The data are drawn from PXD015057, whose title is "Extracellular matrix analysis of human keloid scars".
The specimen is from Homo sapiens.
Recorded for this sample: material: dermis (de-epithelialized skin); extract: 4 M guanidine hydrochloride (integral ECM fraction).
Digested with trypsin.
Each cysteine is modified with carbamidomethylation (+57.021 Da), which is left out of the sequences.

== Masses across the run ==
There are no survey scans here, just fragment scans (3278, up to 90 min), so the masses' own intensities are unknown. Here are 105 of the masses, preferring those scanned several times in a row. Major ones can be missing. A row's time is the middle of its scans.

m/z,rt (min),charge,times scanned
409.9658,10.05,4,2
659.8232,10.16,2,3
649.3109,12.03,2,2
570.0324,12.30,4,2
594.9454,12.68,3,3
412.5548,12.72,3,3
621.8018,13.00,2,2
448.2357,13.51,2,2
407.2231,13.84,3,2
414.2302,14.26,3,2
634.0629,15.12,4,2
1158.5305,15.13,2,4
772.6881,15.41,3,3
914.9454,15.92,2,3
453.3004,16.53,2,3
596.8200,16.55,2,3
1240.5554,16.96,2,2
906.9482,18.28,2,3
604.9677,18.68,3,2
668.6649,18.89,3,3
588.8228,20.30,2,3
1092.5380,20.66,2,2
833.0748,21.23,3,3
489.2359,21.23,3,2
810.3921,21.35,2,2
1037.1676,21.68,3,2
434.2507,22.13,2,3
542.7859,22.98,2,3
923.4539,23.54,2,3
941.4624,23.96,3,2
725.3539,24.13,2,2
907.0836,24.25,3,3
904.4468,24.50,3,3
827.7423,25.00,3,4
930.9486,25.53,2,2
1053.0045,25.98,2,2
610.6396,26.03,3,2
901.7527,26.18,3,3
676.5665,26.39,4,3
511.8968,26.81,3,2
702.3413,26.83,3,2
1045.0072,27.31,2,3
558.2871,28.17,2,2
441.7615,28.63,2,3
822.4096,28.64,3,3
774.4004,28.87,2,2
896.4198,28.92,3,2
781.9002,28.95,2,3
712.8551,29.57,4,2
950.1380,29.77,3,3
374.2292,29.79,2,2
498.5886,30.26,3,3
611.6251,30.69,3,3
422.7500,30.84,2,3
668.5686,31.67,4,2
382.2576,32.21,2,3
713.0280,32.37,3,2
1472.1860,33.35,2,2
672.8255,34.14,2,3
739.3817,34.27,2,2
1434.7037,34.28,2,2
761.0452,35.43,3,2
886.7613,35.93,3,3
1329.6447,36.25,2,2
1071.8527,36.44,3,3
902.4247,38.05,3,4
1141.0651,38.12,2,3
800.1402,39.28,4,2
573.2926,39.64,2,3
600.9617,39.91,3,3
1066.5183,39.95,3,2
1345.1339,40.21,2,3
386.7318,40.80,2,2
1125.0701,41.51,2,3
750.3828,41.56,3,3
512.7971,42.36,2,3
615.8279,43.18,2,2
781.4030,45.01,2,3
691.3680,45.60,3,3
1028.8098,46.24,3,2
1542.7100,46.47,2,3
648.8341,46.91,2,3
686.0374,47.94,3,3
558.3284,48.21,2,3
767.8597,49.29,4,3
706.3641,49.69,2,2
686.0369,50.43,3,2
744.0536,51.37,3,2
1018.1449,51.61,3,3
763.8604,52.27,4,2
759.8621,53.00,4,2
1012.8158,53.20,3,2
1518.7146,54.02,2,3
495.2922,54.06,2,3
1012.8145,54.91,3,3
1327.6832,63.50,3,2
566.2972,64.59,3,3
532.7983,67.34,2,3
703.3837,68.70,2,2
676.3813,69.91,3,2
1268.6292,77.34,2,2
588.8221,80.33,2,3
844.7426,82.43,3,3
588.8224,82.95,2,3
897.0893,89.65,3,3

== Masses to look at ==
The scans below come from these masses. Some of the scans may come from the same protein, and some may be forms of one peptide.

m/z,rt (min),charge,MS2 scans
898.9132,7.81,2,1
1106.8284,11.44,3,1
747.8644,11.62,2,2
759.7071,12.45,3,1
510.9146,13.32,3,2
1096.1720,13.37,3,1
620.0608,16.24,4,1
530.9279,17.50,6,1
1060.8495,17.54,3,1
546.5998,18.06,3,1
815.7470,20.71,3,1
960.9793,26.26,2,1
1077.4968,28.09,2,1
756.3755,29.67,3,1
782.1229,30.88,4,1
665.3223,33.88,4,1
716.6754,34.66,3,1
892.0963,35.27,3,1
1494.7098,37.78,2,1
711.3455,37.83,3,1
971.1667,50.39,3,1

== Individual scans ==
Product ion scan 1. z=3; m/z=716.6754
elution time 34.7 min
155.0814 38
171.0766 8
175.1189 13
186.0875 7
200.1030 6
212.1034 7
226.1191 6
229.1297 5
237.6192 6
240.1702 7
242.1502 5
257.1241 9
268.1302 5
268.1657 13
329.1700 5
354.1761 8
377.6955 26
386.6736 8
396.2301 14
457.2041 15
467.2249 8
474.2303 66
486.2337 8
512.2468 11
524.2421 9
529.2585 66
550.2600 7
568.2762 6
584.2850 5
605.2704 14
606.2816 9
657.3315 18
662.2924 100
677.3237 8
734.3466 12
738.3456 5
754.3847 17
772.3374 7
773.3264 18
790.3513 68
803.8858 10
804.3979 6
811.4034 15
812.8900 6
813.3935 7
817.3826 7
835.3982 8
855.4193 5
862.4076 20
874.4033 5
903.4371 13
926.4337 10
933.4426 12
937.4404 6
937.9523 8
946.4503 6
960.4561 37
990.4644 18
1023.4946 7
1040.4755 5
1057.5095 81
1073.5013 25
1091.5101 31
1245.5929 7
ID: GAAGPP[Oxidation]GPP[Oxidation]GAAGTPGLQGMP[Oxidation]GER [leaning]
Explained peaks: 155.08 is internal-GP, 171.08 is internal-P[Oxidation]G, 175.12 is y1, 186.09 is internal-QG, 200.10 is b3, 226.12 is internal-AGP, 229.13 is a4, 237.62 is y4²⁺, 242.15 is internal-LQ, 257.12 is b4, 268.13 is internal-GPP[Oxidation], 268.17 is internal-PGL, 354.18 is b5, 386.67 is y7-H2O²⁺, 457.20 is y4-NH3, 467.22 is b6, 474.23 is y4, 524.24 is b7, 529.26 is y10²⁺, 584.29 is internal-PGLQGM, 605.27 is y5, 662.29 is y6, 734.35 is b9, 772.34 is y7-H2O, 773.33 is y7-NH3, 790.35 is y7, 803.89 is y17-H2O²⁺, 812.89 is y17²⁺, 813.39 is y17²⁺ iso1, 862.41 is b11, 903.44 is y8, 933.44 is b12, 937.44 is y20-H2O²⁺, 946.45 is y20²⁺, 960.46 is y9, 990.46 is b13, 1040.48 is y10-NH3, 1057.51 is y10, 1073.50 is b14-H2O, 1091.51 is b14, 1245.59 is b16

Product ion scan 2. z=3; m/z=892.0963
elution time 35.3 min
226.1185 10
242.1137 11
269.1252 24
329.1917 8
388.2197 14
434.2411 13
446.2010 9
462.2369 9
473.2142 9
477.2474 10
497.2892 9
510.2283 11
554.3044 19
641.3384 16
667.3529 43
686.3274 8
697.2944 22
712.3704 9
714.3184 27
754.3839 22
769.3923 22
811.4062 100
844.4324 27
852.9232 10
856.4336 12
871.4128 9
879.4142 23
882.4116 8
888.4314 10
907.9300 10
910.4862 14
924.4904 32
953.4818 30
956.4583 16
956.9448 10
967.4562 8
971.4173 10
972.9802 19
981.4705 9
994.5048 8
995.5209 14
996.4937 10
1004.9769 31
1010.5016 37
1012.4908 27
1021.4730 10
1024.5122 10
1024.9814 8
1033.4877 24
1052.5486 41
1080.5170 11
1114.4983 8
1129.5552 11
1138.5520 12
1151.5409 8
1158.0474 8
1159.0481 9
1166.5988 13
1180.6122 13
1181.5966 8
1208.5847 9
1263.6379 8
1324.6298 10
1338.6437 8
ID: GFPGNP[Oxidation]GAP[Oxidation]GSP[Oxidation]GPAGQQGAIGSP[Oxidation]GPAGPR [doubtful]
Explained peaks: 226.12 is internal-GPA, 242.11 is internal-P[Oxidation]GA, 269.13 is internal-PGN, 329.19 is y3, 473.21 is b5, 510.23 is internal-PGNP[Oxidation]GA, 554.30 is y6, 667.35 is y7, 686.33 is a8, 697.29 is b8-NH3, 714.32 is b8, 754.38 is y8, 811.41 is y9, 924.49 is y10, 971.42 is b11, 995.52 is y11, 1052.55 is y12, 1180.61 is y13

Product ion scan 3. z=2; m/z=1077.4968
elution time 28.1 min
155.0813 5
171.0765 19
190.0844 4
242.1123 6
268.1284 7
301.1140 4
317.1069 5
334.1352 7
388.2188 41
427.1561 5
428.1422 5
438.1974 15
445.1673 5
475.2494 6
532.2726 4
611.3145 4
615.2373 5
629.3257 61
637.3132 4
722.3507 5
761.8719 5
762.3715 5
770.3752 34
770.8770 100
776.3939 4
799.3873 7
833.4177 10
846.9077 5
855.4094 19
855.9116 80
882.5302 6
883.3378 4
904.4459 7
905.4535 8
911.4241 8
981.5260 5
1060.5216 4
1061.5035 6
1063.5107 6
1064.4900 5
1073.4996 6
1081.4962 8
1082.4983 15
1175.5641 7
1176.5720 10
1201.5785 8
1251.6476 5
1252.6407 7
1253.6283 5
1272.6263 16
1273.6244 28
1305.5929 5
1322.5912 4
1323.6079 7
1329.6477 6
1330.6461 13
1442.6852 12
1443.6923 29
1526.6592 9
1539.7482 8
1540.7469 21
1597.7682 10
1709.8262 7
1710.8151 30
ID: GSDGQP[Oxidation]GPP[Oxidation]GPP[Oxidation]GTAGFPGSP[Oxidation]GAK [tentative]
Explained peaks: 242.11 is internal-PGS, 268.13 is internal-P[Oxidation]GP, 301.11 is internal-DGQ, 317.11 is b4, 388.22 is y4, 427.16 is b5-H2O, 428.14 is b5-NH3, 438.20 is internal-P[Oxidation]GPP[Oxidation]G, 445.17 is b5, 475.25 is y5, 532.27 is y6, 611.31 is y7-H2O, 615.24 is b7, 629.33 is y7, 761.87 is y17-NH3²⁺, 762.37 is y17-NH3²⁺ iso1, 770.38 is y17²⁺, 776.39 is y8, 833.42 is y9, 846.91 is y19-NH3²⁺, 855.41 is y19²⁺, 904.45 is y10, 905.45 is y10 iso1, 1175.56 is y13, 1272.63 is y14, 1329.65 is y15, 1442.69 is y16, 1539.75 is y17, 1709.83 is y19

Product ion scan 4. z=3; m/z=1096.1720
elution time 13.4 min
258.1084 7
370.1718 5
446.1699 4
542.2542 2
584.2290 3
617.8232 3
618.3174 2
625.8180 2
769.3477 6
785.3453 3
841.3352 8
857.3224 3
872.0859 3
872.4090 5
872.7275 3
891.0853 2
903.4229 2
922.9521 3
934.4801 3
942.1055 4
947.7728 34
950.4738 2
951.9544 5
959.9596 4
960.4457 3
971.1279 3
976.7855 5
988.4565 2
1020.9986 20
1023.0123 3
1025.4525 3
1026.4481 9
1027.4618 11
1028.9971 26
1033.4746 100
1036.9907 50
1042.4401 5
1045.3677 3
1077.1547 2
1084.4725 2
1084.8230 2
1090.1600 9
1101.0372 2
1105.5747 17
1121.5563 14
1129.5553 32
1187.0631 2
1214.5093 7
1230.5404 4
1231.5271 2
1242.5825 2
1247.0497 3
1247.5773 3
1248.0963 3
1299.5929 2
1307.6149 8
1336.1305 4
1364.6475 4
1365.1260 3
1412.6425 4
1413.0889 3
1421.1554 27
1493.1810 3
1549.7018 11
ID: GMP[Oxidation]GSP[Oxidation]GGPGSDGKP[Oxidation]GPP[Oxidation]GSQGESGRPGPP[Oxidation]GPSGPR [doubtful]; GMP[Oxidation]GSP[Oxidation]GGPGSDGKP[Oxidation]GPP[Oxidation]GSQGESGRP[Oxidation]GPPGPSGPR [doubtful]
Localization is not certain.
Explained peaks for the first candidate: 258.11 is internal-P[Oxidation]GS, 446.17 is b5, 542.25 is internal-PGSDGK, 617.82 is y13²⁺, 903.42 is y19²⁺, 934.48 is y10, 951.95 is y20²⁺, 1033.47 is y34³⁺, 1036.99 is y22²⁺, 1077.15 is y35³⁺, 1090.16 is p-H2O³⁺, 1101.04 is y23²⁺, 1129.56 is y24²⁺, 1187.06 is y25²⁺, 1214.51 is b14, 1307.61 is y28²⁺, 1336.13 is y29²⁺, 1364.65 is y30²⁺, 1412.64 is y31-NH3²⁺, 1421.16 is y31²⁺, 1493.18 is y33²⁺, 1549.70 is y34²⁺

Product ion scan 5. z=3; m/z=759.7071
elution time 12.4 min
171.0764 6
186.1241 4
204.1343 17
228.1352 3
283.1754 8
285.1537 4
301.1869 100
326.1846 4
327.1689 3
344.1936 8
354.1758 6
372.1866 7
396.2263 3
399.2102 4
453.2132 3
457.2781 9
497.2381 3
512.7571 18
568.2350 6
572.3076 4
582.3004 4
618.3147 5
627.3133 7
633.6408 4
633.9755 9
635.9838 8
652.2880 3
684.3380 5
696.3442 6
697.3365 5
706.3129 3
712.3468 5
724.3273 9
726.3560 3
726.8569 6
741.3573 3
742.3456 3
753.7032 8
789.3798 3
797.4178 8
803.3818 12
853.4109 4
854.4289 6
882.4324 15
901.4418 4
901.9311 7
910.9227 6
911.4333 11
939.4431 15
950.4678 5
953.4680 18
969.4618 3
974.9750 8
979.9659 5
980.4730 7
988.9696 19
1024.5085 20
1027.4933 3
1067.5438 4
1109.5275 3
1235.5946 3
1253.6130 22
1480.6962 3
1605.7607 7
ID: GGLGSP[Oxidation]GPKGDKGEP[Oxidation]GGPGADGVPGK [leaning]
Explained peaks: 171.08 is internal-P[Oxidation]G, 186.12 is y2-H2O, 204.13 is y2, 228.14 is b3, 283.18 is y3-H2O, 285.15 is b4, 301.19 is y3, 344.19 is a5, 354.18 is b5-H2O, 372.19 is b5, 396.23 is internal-P[Oxidation]GPK, 399.21 is y9²⁺, 457.28 is y5, 497.24 is internal-PGADGV, 512.76 is y12²⁺, 572.31 is y6, 618.31 is b14-H2O²⁺, 627.31 is b14²⁺, 712.35 is b16²⁺, 753.70 is p-H2O³⁺, 789.38 is b18²⁺, 797.42 is y9, 853.41 is b20²⁺, 854.43 is y10, 901.93 is b21-H2O²⁺, 910.92 is b21²⁺, 939.44 is b11, 953.47 is y21²⁺, 979.97 is b23-H2O²⁺, 980.47 is b23-NH3²⁺, 988.97 is b23²⁺, 1024.51 is y12, 1067.54 is b12, 1235.59 is b14-H2O, 1253.61 is b14, 1480.70 is b17

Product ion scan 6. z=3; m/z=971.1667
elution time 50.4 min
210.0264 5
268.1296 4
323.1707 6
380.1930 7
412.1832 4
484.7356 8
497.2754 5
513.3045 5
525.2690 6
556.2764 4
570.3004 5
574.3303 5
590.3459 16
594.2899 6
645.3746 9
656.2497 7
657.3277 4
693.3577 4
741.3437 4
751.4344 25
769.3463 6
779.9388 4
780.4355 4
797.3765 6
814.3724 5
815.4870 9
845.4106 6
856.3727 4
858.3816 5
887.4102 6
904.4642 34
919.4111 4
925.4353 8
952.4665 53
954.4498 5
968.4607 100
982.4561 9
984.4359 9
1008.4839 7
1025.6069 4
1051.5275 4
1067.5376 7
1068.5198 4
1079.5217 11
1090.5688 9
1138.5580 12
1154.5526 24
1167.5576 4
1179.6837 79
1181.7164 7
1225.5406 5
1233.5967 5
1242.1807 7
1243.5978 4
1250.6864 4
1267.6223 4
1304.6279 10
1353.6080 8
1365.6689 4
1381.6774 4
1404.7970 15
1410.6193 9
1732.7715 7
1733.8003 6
ID: GDAGQPGEKGSP[Oxidation]GAQGPPGAPGPLGIAGITGAR [doubtful]
Explained peaks: 323.17 is internal-PPGA, 380.19 is internal-QGPP, 412.18 is b9-NH3²⁺, 513.30 is y11²⁺, 556.28 is internal-PGEKGS, 574.33 is y6, 590.35 is y13²⁺, 645.37 is y7, 751.43 is y17²⁺, 779.94 is y18²⁺, 780.44 is y18²⁺ iso1, 815.49 is y9, 858.38 is b20-NH3²⁺, 984.44 is b11, 1025.61 is y11, 1068.52 is b25-H2O²⁺, 1179.68 is y13, 1225.54 is b14, 1353.61 is b15, 1404.80 is y16, 1410.62 is b16, 1732.77 is b20

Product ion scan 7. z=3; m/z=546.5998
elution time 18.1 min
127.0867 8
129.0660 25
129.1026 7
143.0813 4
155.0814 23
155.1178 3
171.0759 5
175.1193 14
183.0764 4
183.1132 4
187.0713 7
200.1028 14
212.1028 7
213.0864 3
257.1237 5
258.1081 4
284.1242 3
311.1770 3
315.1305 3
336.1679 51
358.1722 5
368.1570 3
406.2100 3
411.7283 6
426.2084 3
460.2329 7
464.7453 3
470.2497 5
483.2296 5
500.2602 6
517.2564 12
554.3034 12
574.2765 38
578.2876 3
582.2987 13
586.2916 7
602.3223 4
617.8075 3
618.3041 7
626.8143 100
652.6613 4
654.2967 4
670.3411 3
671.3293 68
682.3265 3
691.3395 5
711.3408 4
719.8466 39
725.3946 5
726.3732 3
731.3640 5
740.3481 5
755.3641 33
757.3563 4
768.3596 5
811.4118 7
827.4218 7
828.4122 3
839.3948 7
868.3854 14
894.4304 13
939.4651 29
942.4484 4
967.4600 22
ID: GAAGEPGRDGVPGGPGMR [confident]
Explained peaks: 127.09 is internal-PG-CO, 129.07 is b2, 143.08 is internal-AA, 155.08 is internal-PG, 175.12 is y1, 187.07 is internal-GE, 200.10 is b3, 212.10 is internal-PGG, 257.12 is b4, 258.11 is internal-AGE, 284.12 is internal-GEP, 336.17 is y7²⁺, 368.16 is b5-H2O, 426.21 is internal-PGRD, 460.23 is y4, 483.23 is internal-PGRDG, 517.26 is y5, 574.28 is y6, 578.29 is y12²⁺, 582.30 is internal-PGRDGV, 617.81 is y13-H2O²⁺, 618.30 is y13-NH3²⁺, 626.81 is y13²⁺, 654.30 is y7-NH3, 671.33 is y7, 682.33 is y14-H2O²⁺, 691.34 is y14²⁺, 719.85 is y15²⁺, 755.36 is y16²⁺, 827.42 is y9, 868.39 is b10, 939.47 is a11, 942.45 is y10, 967.46 is b11

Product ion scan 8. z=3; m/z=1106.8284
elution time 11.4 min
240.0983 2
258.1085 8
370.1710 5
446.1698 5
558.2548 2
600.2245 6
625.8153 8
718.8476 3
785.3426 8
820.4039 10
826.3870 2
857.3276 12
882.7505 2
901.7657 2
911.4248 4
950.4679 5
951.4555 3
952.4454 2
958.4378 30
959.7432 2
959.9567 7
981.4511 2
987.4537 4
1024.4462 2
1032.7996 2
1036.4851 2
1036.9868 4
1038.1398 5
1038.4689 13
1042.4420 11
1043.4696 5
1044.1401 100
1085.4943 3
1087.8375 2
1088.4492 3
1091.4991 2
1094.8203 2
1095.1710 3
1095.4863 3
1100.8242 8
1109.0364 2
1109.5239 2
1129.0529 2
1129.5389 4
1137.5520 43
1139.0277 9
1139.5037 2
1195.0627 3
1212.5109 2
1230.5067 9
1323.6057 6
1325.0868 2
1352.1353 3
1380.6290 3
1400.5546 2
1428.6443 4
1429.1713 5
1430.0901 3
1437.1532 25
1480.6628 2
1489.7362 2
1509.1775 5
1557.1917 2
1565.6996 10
ID: GMP[Oxidation]GSP[Oxidation]GGP[Oxidation]GSDGKP[Oxidation]GPP[Oxidation]GSQGESGRPGPP[Oxidation]GP[Oxidation]SGPR [doubtful]
Explained peaks: 240.10 is internal-P[Oxidation]GS-H2O, 258.11 is internal-P[Oxidation]GS, 446.17 is b5, 558.25 is internal-P[Oxidation]GSDGK, 625.82 is y13²⁺, 718.85 is y15²⁺, 826.39 is y17²⁺, 911.42 is y19²⁺, 950.47 is y10, 959.96 is y20²⁺, 1036.49 is y22-NH3²⁺, 1036.99 is y22-NH3²⁺ iso1, 1044.14 is y34³⁺, 1100.82 is p-H2O³⁺, 1109.04 is y23²⁺, 1137.55 is y24²⁺, 1195.06 is y25²⁺, 1212.51 is b14-H2O, 1230.51 is b14, 1323.61 is y28²⁺, 1352.14 is y29²⁺, 1380.63 is y30²⁺, 1400.55 is b16, 1428.64 is y31-NH3²⁺, 1437.15 is y31²⁺, 1480.66 is y32²⁺, 1509.18 is y33²⁺, 1557.19 is y34-NH3²⁺, 1565.70 is y34²⁺

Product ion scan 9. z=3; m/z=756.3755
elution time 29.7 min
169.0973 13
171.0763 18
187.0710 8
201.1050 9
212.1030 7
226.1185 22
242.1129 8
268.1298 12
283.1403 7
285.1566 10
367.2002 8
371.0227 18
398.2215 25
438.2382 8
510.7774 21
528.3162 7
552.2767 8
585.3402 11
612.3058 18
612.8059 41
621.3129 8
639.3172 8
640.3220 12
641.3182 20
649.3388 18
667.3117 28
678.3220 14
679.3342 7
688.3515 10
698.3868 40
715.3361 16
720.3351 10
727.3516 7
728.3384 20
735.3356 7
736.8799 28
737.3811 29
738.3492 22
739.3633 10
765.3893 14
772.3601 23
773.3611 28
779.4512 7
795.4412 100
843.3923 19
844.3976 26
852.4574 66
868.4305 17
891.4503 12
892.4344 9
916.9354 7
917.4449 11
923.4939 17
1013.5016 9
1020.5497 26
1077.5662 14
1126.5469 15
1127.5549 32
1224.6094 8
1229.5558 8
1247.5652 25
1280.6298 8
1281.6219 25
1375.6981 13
ID: GEGGPP[Oxidation]GVAGPPGGSGPAGPP[Oxidation]GPQGVK [leaning]
Explained peaks: 169.10 is internal-PA, 171.08 is internal-P[Oxidation]G, 187.07 is b2, 212.10 is internal-GGP, 226.12 is internal-PQ, 242.11 is internal-SGP, 268.13 is internal-GPP[Oxidation], 283.14 is internal-GPQ, 285.16 is internal-QGV, 367.20 is internal-PP[Oxidation]GV, 398.22 is y8²⁺, 438.24 is internal-PP[Oxidation]GVA, 510.78 is y11²⁺, 528.32 is y5, 552.28 is internal-P[Oxidation]GPQGV, 585.34 is y6, 667.31 is b8, 688.35 is y16²⁺, 698.39 is y7, 720.34 is b9-H2O, 736.88 is y17²⁺, 737.38 is y17²⁺ iso1, 738.35 is b9, 765.39 is y18²⁺, 795.44 is y8, 852.46 is y9, 923.49 is y10, 1020.55 is y11, 1077.57 is y12, 1229.56 is b16-H2O, 1247.57 is b16, 1375.70 is y16

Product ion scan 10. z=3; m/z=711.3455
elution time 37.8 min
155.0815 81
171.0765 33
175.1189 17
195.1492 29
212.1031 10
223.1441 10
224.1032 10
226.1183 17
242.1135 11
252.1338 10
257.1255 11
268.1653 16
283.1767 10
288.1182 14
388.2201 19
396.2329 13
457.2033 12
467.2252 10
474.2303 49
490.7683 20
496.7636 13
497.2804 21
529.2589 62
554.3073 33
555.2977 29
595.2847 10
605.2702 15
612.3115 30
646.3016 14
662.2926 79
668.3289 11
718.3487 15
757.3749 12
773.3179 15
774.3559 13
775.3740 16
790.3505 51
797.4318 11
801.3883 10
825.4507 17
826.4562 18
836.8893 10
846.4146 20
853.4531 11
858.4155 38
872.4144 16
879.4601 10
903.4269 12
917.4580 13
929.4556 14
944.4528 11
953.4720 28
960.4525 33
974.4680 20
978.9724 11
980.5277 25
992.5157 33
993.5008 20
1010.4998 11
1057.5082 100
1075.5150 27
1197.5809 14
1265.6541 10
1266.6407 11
ID: GAAGPP[Oxidation]GPPGAAGTPGLQGMP[Oxidation]GER [tentative]; GAAGPPGPP[Oxidation]GAAGTPGLQGMP[Oxidation]GER [doubtful]
Localization is not certain.
Explained peaks for the first candidate: 155.08 is internal-GP, 171.08 is internal-P[Oxidation]G, 175.12 is y1, 226.12 is internal-AGP, 252.13 is internal-GPP, 257.13 is b4, 268.17 is internal-PGL, 457.20 is y4-NH3, 467.23 is b6, 474.23 is y4, 529.26 is y10²⁺, 605.27 is y5, 662.29 is y6, 718.35 is b9, 773.32 is y7-NH3, 775.37 is b10, 790.35 is y7, 846.41 is b11, 903.43 is y8, 929.46 is y20-H2O²⁺, 960.45 is y9, 974.47 is b13, 1057.51 is y10, 1075.52 is b14

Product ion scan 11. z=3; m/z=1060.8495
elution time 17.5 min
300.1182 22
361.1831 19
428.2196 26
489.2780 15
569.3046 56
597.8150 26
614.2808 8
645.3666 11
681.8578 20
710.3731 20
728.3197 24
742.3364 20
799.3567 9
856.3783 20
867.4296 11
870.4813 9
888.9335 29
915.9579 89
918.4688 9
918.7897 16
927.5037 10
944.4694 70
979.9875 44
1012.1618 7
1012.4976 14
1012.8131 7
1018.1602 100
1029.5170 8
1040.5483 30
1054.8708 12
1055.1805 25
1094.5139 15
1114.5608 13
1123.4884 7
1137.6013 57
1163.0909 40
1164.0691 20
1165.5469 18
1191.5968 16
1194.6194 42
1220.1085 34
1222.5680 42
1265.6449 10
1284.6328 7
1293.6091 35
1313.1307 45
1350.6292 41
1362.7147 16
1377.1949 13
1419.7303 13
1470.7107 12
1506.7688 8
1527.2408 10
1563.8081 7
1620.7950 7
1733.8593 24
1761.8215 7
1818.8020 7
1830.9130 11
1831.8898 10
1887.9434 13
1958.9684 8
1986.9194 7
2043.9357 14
ID: GAP[Oxidation]GEKGEGGPP[Oxidation]GVAGPP[Oxidation]GGSGPAGPP[Oxidation]GPQGVKGER [leaning]
Explained peaks: 300.12 is internal-P[Oxidation]GE, 361.18 is y3, 489.28 is y4, 569.30 is y11²⁺, 597.82 is y12²⁺, 614.28 is internal-P[Oxidation]GEKGE, 645.37 is y6, 681.86 is y14²⁺, 710.37 is y15²⁺, 742.34 is b8, 799.36 is b9, 856.38 is b10, 867.43 is y19²⁺, 870.48 is y8, 915.96 is y20²⁺, 927.50 is y9, 944.47 is y21²⁺, 979.99 is y22²⁺, 1018.16 is y34³⁺, 1029.52 is y23²⁺, 1040.55 is y10, 1055.18 is p-NH3³⁺, 1114.56 is y25²⁺, 1123.49 is b13, 1137.60 is y11, 1163.09 is y26²⁺, 1191.60 is y27²⁺, 1194.62 is y12, 1220.11 is y28²⁺, 1222.57 is b14, 1265.64 is y13, 1284.63 is y29²⁺, 1293.61 is b15, 1313.13 is y30²⁺, 1350.63 is b16, 1362.71 is y14, 1377.19 is y31²⁺, 1419.73 is y15, 1506.77 is y16, 1563.81 is y17, 1620.80 is y18, 1733.86 is y19, 1761.82 is b21, 1818.80 is b22, 1830.91 is y20, 1887.94 is y21, 1958.97 is y22, 1986.92 is b24, 2043.94 is b25

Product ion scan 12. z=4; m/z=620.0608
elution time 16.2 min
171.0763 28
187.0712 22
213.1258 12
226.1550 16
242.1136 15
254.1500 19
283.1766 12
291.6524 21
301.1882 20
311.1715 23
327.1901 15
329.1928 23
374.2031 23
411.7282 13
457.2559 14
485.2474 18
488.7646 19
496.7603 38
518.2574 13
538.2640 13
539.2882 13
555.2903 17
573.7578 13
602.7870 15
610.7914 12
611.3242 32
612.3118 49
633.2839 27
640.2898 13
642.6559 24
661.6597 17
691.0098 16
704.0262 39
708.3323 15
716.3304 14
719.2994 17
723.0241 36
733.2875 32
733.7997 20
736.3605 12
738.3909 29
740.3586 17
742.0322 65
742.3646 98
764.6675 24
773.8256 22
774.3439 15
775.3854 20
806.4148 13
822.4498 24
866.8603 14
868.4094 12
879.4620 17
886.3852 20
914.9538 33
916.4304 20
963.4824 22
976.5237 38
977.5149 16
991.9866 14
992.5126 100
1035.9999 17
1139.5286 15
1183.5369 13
ID: GPVGPSGPP[Oxidation]GKDGTSGHPGPIGP[Oxidation]P[Oxidation]GPR [doubtful]; GPVGPSGPPGKDGTSGHP[Oxidation]GPIGP[Oxidation]P[Oxidation]GPR [doubtful]
Localization is not certain.
Explained peaks for the first candidate: 171.08 is internal-P[Oxidation]G, 226.16 is a3, 242.11 is internal-GPS, 254.15 is b3, 283.18 is a4, 311.17 is b4, 329.19 is y3, 411.73 is y8²⁺, 488.76 is y10²⁺, 538.26 is y5-NH3, 555.29 is y5, 612.31 is y6, 642.66 is y20³⁺, 661.66 is y21³⁺, 723.02 is y23³⁺, 742.03 is y24³⁺, 742.36 is y24³⁺ iso1, 822.45 is y8, 868.41 is b20-NH3²⁺, 914.95 is y19²⁺, 963.48 is y20²⁺, 976.52 is y10, 991.99 is y21²⁺

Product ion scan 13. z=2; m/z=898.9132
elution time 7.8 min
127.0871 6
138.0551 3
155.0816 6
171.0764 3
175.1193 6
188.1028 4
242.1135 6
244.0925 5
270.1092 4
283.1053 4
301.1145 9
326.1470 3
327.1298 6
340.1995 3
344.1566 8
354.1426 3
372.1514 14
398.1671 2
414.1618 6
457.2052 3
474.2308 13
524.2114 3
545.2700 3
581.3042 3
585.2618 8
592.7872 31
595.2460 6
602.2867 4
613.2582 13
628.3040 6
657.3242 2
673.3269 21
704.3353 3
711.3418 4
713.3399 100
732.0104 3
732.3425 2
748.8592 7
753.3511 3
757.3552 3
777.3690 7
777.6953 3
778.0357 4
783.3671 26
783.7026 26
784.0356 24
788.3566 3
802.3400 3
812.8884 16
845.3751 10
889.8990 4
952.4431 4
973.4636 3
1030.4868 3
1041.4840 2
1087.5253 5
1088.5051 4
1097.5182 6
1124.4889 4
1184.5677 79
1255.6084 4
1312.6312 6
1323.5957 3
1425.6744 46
ID: GDAGAP[Oxidation]GAPGGKGDAGAP[Oxidation]GER [leaning]
Explained peaks: 127.09 is internal-PG-CO, 155.08 is internal-PG, 171.08 is internal-P[Oxidation]G, 175.12 is y1, 242.11 is internal-GAP[Oxidation], 244.09 is b3, 283.11 is b4-H2O, 301.11 is b4, 340.20 is internal-PGGK, 344.16 is y3-NH3, 354.14 is b5-H2O, 372.15 is b5, 457.21 is y4-NH3, 474.23 is y4, 524.21 is b7-H2O, 545.27 is y5, 585.26 is y6-NH3, 592.79 is y13²⁺, 595.25 is b8-H2O, 602.29 is y6, 613.26 is b8, 628.30 is y14²⁺, 673.33 is y7, 704.34 is y16-H2O²⁺, 713.34 is y16²⁺, 748.86 is y17²⁺, 777.37 is y18²⁺, 788.36 is y8, 812.89 is y19²⁺, 845.38 is y9, 889.90 is p-H2O²⁺, 952.44 is b12, 973.46 is y10, 1030.49 is y11, 1124.49 is b14, 1184.57 is y13, 1255.61 is y14, 1312.63 is y15, 1323.60 is b17, 1425.67 is y16

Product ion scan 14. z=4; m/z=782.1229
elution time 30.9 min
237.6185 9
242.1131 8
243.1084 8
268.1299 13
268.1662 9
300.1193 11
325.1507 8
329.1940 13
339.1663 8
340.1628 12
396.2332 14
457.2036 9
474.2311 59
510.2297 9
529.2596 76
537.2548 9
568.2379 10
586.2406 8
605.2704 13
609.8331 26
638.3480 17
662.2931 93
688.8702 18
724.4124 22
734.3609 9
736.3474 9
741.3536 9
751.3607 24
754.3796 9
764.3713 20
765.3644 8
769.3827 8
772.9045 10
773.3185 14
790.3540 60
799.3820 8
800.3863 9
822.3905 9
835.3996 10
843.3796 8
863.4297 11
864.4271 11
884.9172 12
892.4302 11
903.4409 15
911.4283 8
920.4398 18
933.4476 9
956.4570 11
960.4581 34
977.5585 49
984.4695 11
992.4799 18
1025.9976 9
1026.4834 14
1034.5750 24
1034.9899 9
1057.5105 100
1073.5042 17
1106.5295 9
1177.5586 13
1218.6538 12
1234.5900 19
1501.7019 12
ID: GGAGPP[Oxidation]GPEGGKGAAGPP[Oxidation]GPP[Oxidation]GAAGTPGLQGMP[Oxidation]GER [leaning]
Explained peaks: 237.62 is y4²⁺, 242.11 is internal-P[Oxidation]GA, 243.11 is b4, 268.13 is internal-GPP[Oxidation], 268.17 is internal-PGL, 300.12 is internal-P[Oxidation]GE, 325.15 is internal-GPP[Oxidation]G, 339.17 is internal-AGPP[Oxidation], 340.16 is b5, 457.20 is y4-NH3, 474.23 is y4, 510.23 is b7, 529.26 is y10²⁺, 605.27 is y5, 662.29 is y6, 751.36 is b19²⁺, 764.37 is y16²⁺, 773.32 is y7-NH3, 790.35 is y7, 884.92 is b22²⁺, 903.44 is y8, 911.43 is b23-H2O²⁺, 920.44 is b23²⁺, 960.46 is y9, 984.47 is b25²⁺, 1026.00 is b26-H2O²⁺, 1026.48 is b26-NH3²⁺, 1034.99 is b26²⁺, 1057.51 is y10, 1106.53 is b14, 1177.56 is b15, 1234.59 is b16, 1501.70 is b19

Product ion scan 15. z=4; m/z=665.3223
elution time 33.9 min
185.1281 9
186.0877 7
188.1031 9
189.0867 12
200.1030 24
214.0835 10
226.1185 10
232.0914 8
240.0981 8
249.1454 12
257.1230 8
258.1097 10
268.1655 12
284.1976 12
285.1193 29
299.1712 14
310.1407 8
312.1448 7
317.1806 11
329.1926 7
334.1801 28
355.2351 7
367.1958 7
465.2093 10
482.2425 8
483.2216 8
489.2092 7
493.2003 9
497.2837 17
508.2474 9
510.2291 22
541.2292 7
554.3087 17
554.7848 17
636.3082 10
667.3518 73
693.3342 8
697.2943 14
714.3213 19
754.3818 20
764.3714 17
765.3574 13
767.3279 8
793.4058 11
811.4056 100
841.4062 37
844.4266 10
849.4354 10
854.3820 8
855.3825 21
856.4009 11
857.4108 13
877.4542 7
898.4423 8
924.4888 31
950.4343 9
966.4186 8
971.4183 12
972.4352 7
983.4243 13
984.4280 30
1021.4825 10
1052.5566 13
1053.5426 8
ID: GFP[Oxidation]GNPGAP[Oxidation]GSPGPAGQQGAIGSP[Oxidation]GPAGPR [doubtful]
Explained peaks: 185.13 is internal-AI, 186.09 is internal-GQ, 226.12 is internal-PGA, 240.10 is internal-P[Oxidation]GS-H2O, 249.15 is y5²⁺, 257.12 is internal-QQ, 258.11 is internal-P[Oxidation]GS, 285.12 is internal-P[Oxidation]GN, 299.17 is internal-GAIG, 329.19 is y3, 334.18 is y7²⁺, 483.22 is internal-PGAP[Oxidation]GS, 489.21 is b5, 497.28 is y5, 508.25 is internal-PGPAGQ, 510.23 is internal-P[Oxidation]GNPGA, 554.31 is y6, 667.35 is y7, 697.29 is b8-NH3, 714.32 is b8, 754.38 is y8, 811.41 is y9, 844.43 is y19²⁺, 924.49 is y10, 971.42 is b11, 1052.56 is y12

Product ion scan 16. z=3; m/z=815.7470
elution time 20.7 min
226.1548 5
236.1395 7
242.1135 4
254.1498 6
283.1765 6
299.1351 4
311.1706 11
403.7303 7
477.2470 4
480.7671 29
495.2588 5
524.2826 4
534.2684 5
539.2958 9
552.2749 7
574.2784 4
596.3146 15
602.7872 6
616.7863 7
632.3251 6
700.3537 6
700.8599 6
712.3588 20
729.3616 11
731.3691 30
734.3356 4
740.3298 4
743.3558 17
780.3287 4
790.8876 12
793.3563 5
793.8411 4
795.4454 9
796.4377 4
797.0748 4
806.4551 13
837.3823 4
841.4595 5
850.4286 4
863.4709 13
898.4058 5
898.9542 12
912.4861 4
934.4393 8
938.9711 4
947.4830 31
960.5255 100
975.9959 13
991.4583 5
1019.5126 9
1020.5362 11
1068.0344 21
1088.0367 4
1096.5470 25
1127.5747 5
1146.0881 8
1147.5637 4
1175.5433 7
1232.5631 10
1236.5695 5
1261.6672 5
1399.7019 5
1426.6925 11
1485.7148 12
ID: GPVGPSGPPGKDGTSGHPGPIGPP[Oxidation]GPR [leaning]
Explained peaks: 226.15 is a3, 236.14 is b3-H2O, 242.11 is internal-GPS, 254.15 is b3, 283.18 is a4, 299.14 is internal-GPSG, 311.17 is b4, 403.73 is y8²⁺, 477.25 is b6-H2O, 480.77 is y10²⁺, 495.26 is b6, 524.28 is a7, 534.27 is b7-H2O, 539.30 is y5, 552.27 is b7, 596.31 is y6, 700.35 is y15²⁺, 700.86 is y15²⁺ iso1, 731.37 is y24³⁺, 743.36 is b17²⁺, 806.46 is y8, 850.43 is y18²⁺, 863.47 is y9, 898.95 is y19²⁺, 938.97 is y20-NH3²⁺, 947.48 is y20²⁺, 960.53 is y10, 976.00 is y21²⁺, 1019.51 is y22²⁺, 1068.03 is y23²⁺, 1088.04 is y24-NH3²⁺, 1096.55 is y24²⁺, 1146.09 is y25²⁺, 1399.70 is y15, 1485.71 is b17

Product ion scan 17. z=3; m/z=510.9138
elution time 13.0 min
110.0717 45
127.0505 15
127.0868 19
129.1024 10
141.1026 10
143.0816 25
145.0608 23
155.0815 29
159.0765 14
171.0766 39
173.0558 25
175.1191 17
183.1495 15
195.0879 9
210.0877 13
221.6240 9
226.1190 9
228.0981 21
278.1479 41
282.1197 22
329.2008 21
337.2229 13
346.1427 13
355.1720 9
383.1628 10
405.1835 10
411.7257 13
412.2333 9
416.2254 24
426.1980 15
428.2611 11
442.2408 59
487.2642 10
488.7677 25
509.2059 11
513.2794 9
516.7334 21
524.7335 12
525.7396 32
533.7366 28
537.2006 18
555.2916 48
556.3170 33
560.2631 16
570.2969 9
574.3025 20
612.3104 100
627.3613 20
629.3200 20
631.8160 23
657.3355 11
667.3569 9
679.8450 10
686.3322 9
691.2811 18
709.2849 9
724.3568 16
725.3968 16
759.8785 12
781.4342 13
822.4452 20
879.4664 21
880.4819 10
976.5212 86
ID: DGTSGHPGPIGP[Oxidation]P[Oxidation]GPR [leaning]
Explained peaks: 110.07 is immonium H, 127.09 is internal-PG-CO, 143.08 is internal-GP[Oxidation]-CO, 145.06 is a2, 155.08 is internal-PG, 159.08 is internal-GT, 171.08 is internal-GP[Oxidation], 173.06 is b2, 175.12 is y1, 195.09 is internal-GH, 221.62 is y4²⁺, 278.15 is y5²⁺, 282.12 is internal-SGH, 346.14 is b8-H2O²⁺, 411.73 is y8²⁺, 442.24 is y4, 488.77 is y10²⁺, 537.20 is b6-H2O, 555.29 is y5, 612.31 is y6, 629.32 is y13²⁺, 679.85 is y14²⁺, 691.28 is b8-H2O, 709.28 is b8, 725.40 is y7, 822.45 is y8, 879.47 is y9, 976.52 is y10

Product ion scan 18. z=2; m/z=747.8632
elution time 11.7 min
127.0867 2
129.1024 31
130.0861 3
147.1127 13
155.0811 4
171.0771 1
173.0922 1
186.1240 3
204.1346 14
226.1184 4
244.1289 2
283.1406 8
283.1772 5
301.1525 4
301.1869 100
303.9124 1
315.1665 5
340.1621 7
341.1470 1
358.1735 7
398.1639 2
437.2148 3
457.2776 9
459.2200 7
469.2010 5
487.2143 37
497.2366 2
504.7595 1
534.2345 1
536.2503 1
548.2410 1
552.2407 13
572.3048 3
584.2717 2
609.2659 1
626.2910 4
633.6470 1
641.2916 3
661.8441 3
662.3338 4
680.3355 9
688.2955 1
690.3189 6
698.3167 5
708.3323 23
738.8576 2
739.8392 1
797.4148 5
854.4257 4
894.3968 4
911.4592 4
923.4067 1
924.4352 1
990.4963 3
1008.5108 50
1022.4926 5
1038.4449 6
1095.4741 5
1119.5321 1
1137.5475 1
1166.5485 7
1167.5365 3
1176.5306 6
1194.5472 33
ID: GDKGEPGGPGADGVPGK [confident]
Explained peaks: 127.09 is internal-PG-CO, 129.10 is y1-H2O, 130.09 is y1-NH3, 147.11 is y1, 155.08 is internal-PG, 186.12 is y2-H2O, 204.13 is y2, 226.12 is internal-PGA, 244.13 is internal-DK, 283.14 is b3-H2O, 283.18 is y3-H2O, 301.15 is b3, 301.19 is y3, 315.17 is internal-KGE, 340.16 is b4-H2O, 341.15 is b4-NH3, 358.17 is b4, 437.21 is internal-PGGPGA, 457.28 is y5, 459.22 is a5, 469.20 is b5-H2O, 487.21 is b5, 497.24 is internal-PGADGV, 504.76 is y12²⁺, 548.24 is b13²⁺, 572.30 is y6, 584.27 is b6, 641.29 is b7, 661.84 is y15²⁺, 698.32 is b8, 738.86 is p-H2O²⁺, 797.41 is y9, 854.43 is y10, 911.46 is y11, 990.50 is y12-H2O, 1008.51 is y12, 1038.44 is b12, 1095.47 is b13, 1119.53 is y13-H2O, 1137.55 is y13, 1166.55 is a14, 1176.53 is b14-H2O, 1194.55 is b14

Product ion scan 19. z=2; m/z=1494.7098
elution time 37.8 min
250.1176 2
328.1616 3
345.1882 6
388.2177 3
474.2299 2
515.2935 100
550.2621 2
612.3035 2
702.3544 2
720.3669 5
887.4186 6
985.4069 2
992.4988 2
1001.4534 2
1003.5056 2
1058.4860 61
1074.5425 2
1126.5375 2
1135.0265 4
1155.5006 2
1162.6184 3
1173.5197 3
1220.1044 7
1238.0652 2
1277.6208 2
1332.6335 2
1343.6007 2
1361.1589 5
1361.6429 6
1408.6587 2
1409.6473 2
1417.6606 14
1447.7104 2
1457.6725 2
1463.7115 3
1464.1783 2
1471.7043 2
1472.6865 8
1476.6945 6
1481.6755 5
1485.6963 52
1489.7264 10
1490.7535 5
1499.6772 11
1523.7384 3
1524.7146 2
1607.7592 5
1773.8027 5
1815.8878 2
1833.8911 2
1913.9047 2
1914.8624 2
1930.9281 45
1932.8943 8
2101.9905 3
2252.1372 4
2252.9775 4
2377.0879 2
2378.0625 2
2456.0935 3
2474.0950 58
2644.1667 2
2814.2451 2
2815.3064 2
ID: GPP[Oxidation]GPQGLP[Oxidation]GLAGTAGEP[Oxidation]GRDGNP[Oxidation]GSDGLP[Oxidation]GR [tentative]
Explained peaks: 250.12 is b3-H2O, 328.16 is y3-NH3, 345.19 is y3, 515.29 is y5, 550.26 is b6, 612.30 is y6-H2O, 702.35 is b8-H2O, 720.37 is b8, 887.42 is y9, 1001.45 is y10, 1003.51 is b11, 1058.49 is y11, 1074.54 is b12, 1135.03 is y24²⁺, 1155.50 is y12-H2O, 1173.52 is y12, 1332.63 is y28²⁺, 1361.16 is y29²⁺, 1408.66 is y30-H2O²⁺, 1417.66 is y30²⁺, 1457.67 is y31-NH3²⁺, 1471.70 is b17-H2O, 1472.69 is b17-NH3, 1481.68 is y15-H2O, 1485.70 is p-H2O²⁺, 1489.73 is b17, 1499.68 is y15, 1815.89 is b20, 1913.90 is b21-NH3, 1914.86 is y20, 1930.93 is b21, 2101.99 is b23, 2456.09 is b27-H2O, 2474.10 is b27, 2814.25 is b31

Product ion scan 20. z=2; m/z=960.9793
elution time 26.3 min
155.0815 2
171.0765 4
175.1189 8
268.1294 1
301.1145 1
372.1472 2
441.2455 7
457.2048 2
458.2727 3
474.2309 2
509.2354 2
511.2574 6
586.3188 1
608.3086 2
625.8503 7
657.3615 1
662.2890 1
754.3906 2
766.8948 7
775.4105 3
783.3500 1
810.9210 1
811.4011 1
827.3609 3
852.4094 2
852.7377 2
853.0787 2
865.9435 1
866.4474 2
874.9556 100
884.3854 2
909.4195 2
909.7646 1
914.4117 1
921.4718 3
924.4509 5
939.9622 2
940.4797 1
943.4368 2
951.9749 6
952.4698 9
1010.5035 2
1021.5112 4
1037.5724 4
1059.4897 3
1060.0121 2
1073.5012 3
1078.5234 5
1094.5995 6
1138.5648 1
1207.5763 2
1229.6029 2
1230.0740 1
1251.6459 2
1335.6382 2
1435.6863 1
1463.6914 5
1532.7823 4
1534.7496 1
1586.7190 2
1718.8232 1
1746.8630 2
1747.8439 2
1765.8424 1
ID: GDAGAP[Oxidation]GERGPP[Oxidation]GLAGAP[Oxidation]GLR [leaning]
Explained peaks: 155.08 is internal-GP, 171.08 is internal-P[Oxidation]G, 175.12 is y1, 268.13 is internal-GPP[Oxidation], 301.11 is b4, 372.15 is b5, 441.25 is y4-NH3, 458.27 is y4, 625.85 is y13²⁺, 657.36 is y7, 766.89 is y16-NH3²⁺, 775.41 is y16²⁺, 810.92 is y17²⁺, 827.36 is b9, 865.94 is y19-H2O²⁺, 866.45 is y19-NH3²⁺, 874.96 is y19²⁺, 884.39 is b10, 951.97 is p-H2O²⁺, 952.47 is p-NH3²⁺, 1037.57 is y11, 1094.60 is y12, 1335.64 is b15, 1435.69 is a17, 1463.69 is b17, 1532.78 is y16-NH3, 1746.86 is b20

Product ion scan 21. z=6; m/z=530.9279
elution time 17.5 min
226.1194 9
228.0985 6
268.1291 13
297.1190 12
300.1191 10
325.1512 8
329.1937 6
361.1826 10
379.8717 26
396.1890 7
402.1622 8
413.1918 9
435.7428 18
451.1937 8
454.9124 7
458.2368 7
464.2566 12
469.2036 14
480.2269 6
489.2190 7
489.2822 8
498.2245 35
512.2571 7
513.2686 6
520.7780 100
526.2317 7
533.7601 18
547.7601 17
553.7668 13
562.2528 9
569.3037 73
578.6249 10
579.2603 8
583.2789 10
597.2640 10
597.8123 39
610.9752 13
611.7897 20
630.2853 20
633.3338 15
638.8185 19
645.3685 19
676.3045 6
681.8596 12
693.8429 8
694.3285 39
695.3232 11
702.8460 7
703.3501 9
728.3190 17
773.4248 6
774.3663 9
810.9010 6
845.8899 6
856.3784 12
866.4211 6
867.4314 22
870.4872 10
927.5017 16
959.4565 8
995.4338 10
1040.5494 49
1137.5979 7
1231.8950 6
ID: GAP[Oxidation]GEKGEGGPP[Oxidation]GVAGPP[Oxidation]GGSGPAGPP[Oxidation]GPQGVKGER [doubtful]
Explained peaks: 226.12 is internal-PQ, 228.10 is internal-P[Oxidation]GG, 268.13 is internal-GPP[Oxidation], 300.12 is internal-P[Oxidation]GE, 325.15 is internal-GGPP[Oxidation], 361.18 is y3, 379.87 is y11³⁺, 396.19 is internal-P[Oxidation]GPQ, 435.74 is y8²⁺, 454.91 is y14³⁺, 464.26 is y9²⁺, 469.20 is internal-PP[Oxidation]GGSG, 489.28 is y4, 520.78 is y10²⁺, 562.25 is b13²⁺, 569.30 is y11²⁺, 578.62 is y19³⁺, 597.81 is y12²⁺, 610.98 is y20³⁺, 611.79 is b14²⁺, 633.33 is y13²⁺, 645.37 is y6, 681.86 is y14²⁺, 773.42 is y7, 810.90 is y18²⁺, 856.38 is b10, 867.43 is y19²⁺, 870.49 is y8, 927.50 is y9, 1040.55 is y10, 1137.60 is y11

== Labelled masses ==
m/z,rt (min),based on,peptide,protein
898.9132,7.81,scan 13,GDAGAP[Oxidation]GAPGGKGDAGAP[Oxidation]GER (uncertain),"COL3A1, if the peptide is right"
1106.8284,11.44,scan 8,GMP[Oxidation]GSP[Oxidation]GGP[Oxidation]GSDGKP[Oxidation]GPP[Oxidation]GSQGESGRPGPP[Oxidation]GP[Oxidation]SGPR (only a guess),"COL3A1, if the peptide is right"
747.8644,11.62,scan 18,GDKGEPGGPGADGVPGK,COL3A1
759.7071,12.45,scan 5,GGLGSP[Oxidation]GPKGDKGEP[Oxidation]GGPGADGVPGK (uncertain),"COL3A1, if the peptide is right"
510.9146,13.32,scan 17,DGTSGHPGPIGP[Oxidation]P[Oxidation]GPR (uncertain),"COL3A1, if the peptide is right"
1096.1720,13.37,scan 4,GMP[Oxidation]GSP[Oxidation]GGPGSDGKP[Oxidation]GPP[Oxidation]GSQGESGRPGPP[Oxidation]GPSGPR (only a guess),"COL3A1, if the peptide is right"
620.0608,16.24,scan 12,GPVGPSGPP[Oxidation]GKDGTSGHPGPIGP[Oxidation]P[Oxidation]GPR (only a guess),"COL3A1, if the peptide is right"
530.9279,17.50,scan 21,GAP[Oxidation]GEKGEGGPP[Oxidation]GVAGPP[Oxidation]GGSGPAGPP[Oxidation]GPQGVKGER (only a guess),"COL3A1, if the peptide is right"
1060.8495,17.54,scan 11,GAP[Oxidation]GEKGEGGPP[Oxidation]GVAGPP[Oxidation]GGSGPAGPP[Oxidation]GPQGVKGER (uncertain),"COL3A1, if the peptide is right"
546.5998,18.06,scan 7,GAAGEPGRDGVPGGPGMR,COL3A1
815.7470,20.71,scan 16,GPVGPSGPPGKDGTSGHPGPIGPP[Oxidation]GPR (uncertain),"COL3A1, if the peptide is right"
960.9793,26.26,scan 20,GDAGAP[Oxidation]GERGPP[Oxidation]GLAGAP[Oxidation]GLR (uncertain),"COL3A1, if the peptide is right"
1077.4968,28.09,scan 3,GSDGQP[Oxidation]GPP[Oxidation]GPP[Oxidation]GTAGFPGSP[Oxidation]GAK (only a guess),"COL3A1, if the peptide is right"
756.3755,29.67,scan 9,GEGGPP[Oxidation]GVAGPPGGSGPAGPP[Oxidation]GPQGVK (uncertain),"COL3A1, if the peptide is right"
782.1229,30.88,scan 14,GGAGPP[Oxidation]GPEGGKGAAGPP[Oxidation]GPP[Oxidation]GAAGTPGLQGMP[Oxidation]GER (uncertain),"COL3A1, if the peptide is right"
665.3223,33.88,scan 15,GFP[Oxidation]GNPGAP[Oxidation]GSPGPAGQQGAIGSP[Oxidation]GPAGPR (only a guess),"COL3A1, if the peptide is right"
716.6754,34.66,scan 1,GAAGPP[Oxidation]GPP[Oxidation]GAAGTPGLQGMP[Oxidation]GER (uncertain),"COL3A1, if the peptide is right"
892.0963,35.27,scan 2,GFPGNP[Oxidation]GAP[Oxidation]GSP[Oxidation]GPAGQQGAIGSP[Oxidation]GPAGPR (only a guess),"COL3A1, if the peptide is right"
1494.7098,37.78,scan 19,GPP[Oxidation]GPQGLP[Oxidation]GLAGTAGEP[Oxidation]GRDGNP[Oxidation]GSDGLP[Oxidation]GR (only a guess),"COL3A1, if the peptide is right"
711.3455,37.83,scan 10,GAAGPP[Oxidation]GPPGAAGTPGLQGMP[Oxidation]GER (uncertain),"COL3A1, if the peptide is right"
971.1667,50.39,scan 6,GDAGQPGEKGSP[Oxidation]GAQGPPGAPGPLGIAGITGAR (only a guess),"COL3A1, if the peptide is right"

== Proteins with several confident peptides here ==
- Scans 7 and 18: 2 peptides of Collagen alpha-1(III) chain (COL3A1, P02461). These scans cover residues 519-536 and 741-757 of its 1466 residues. Scans 1, 2, 3, 4, 5, 6, 8, 9, 10, 11, 12, 13, 14, 15, 16, 17, 19, 20 and 21 may belong here too.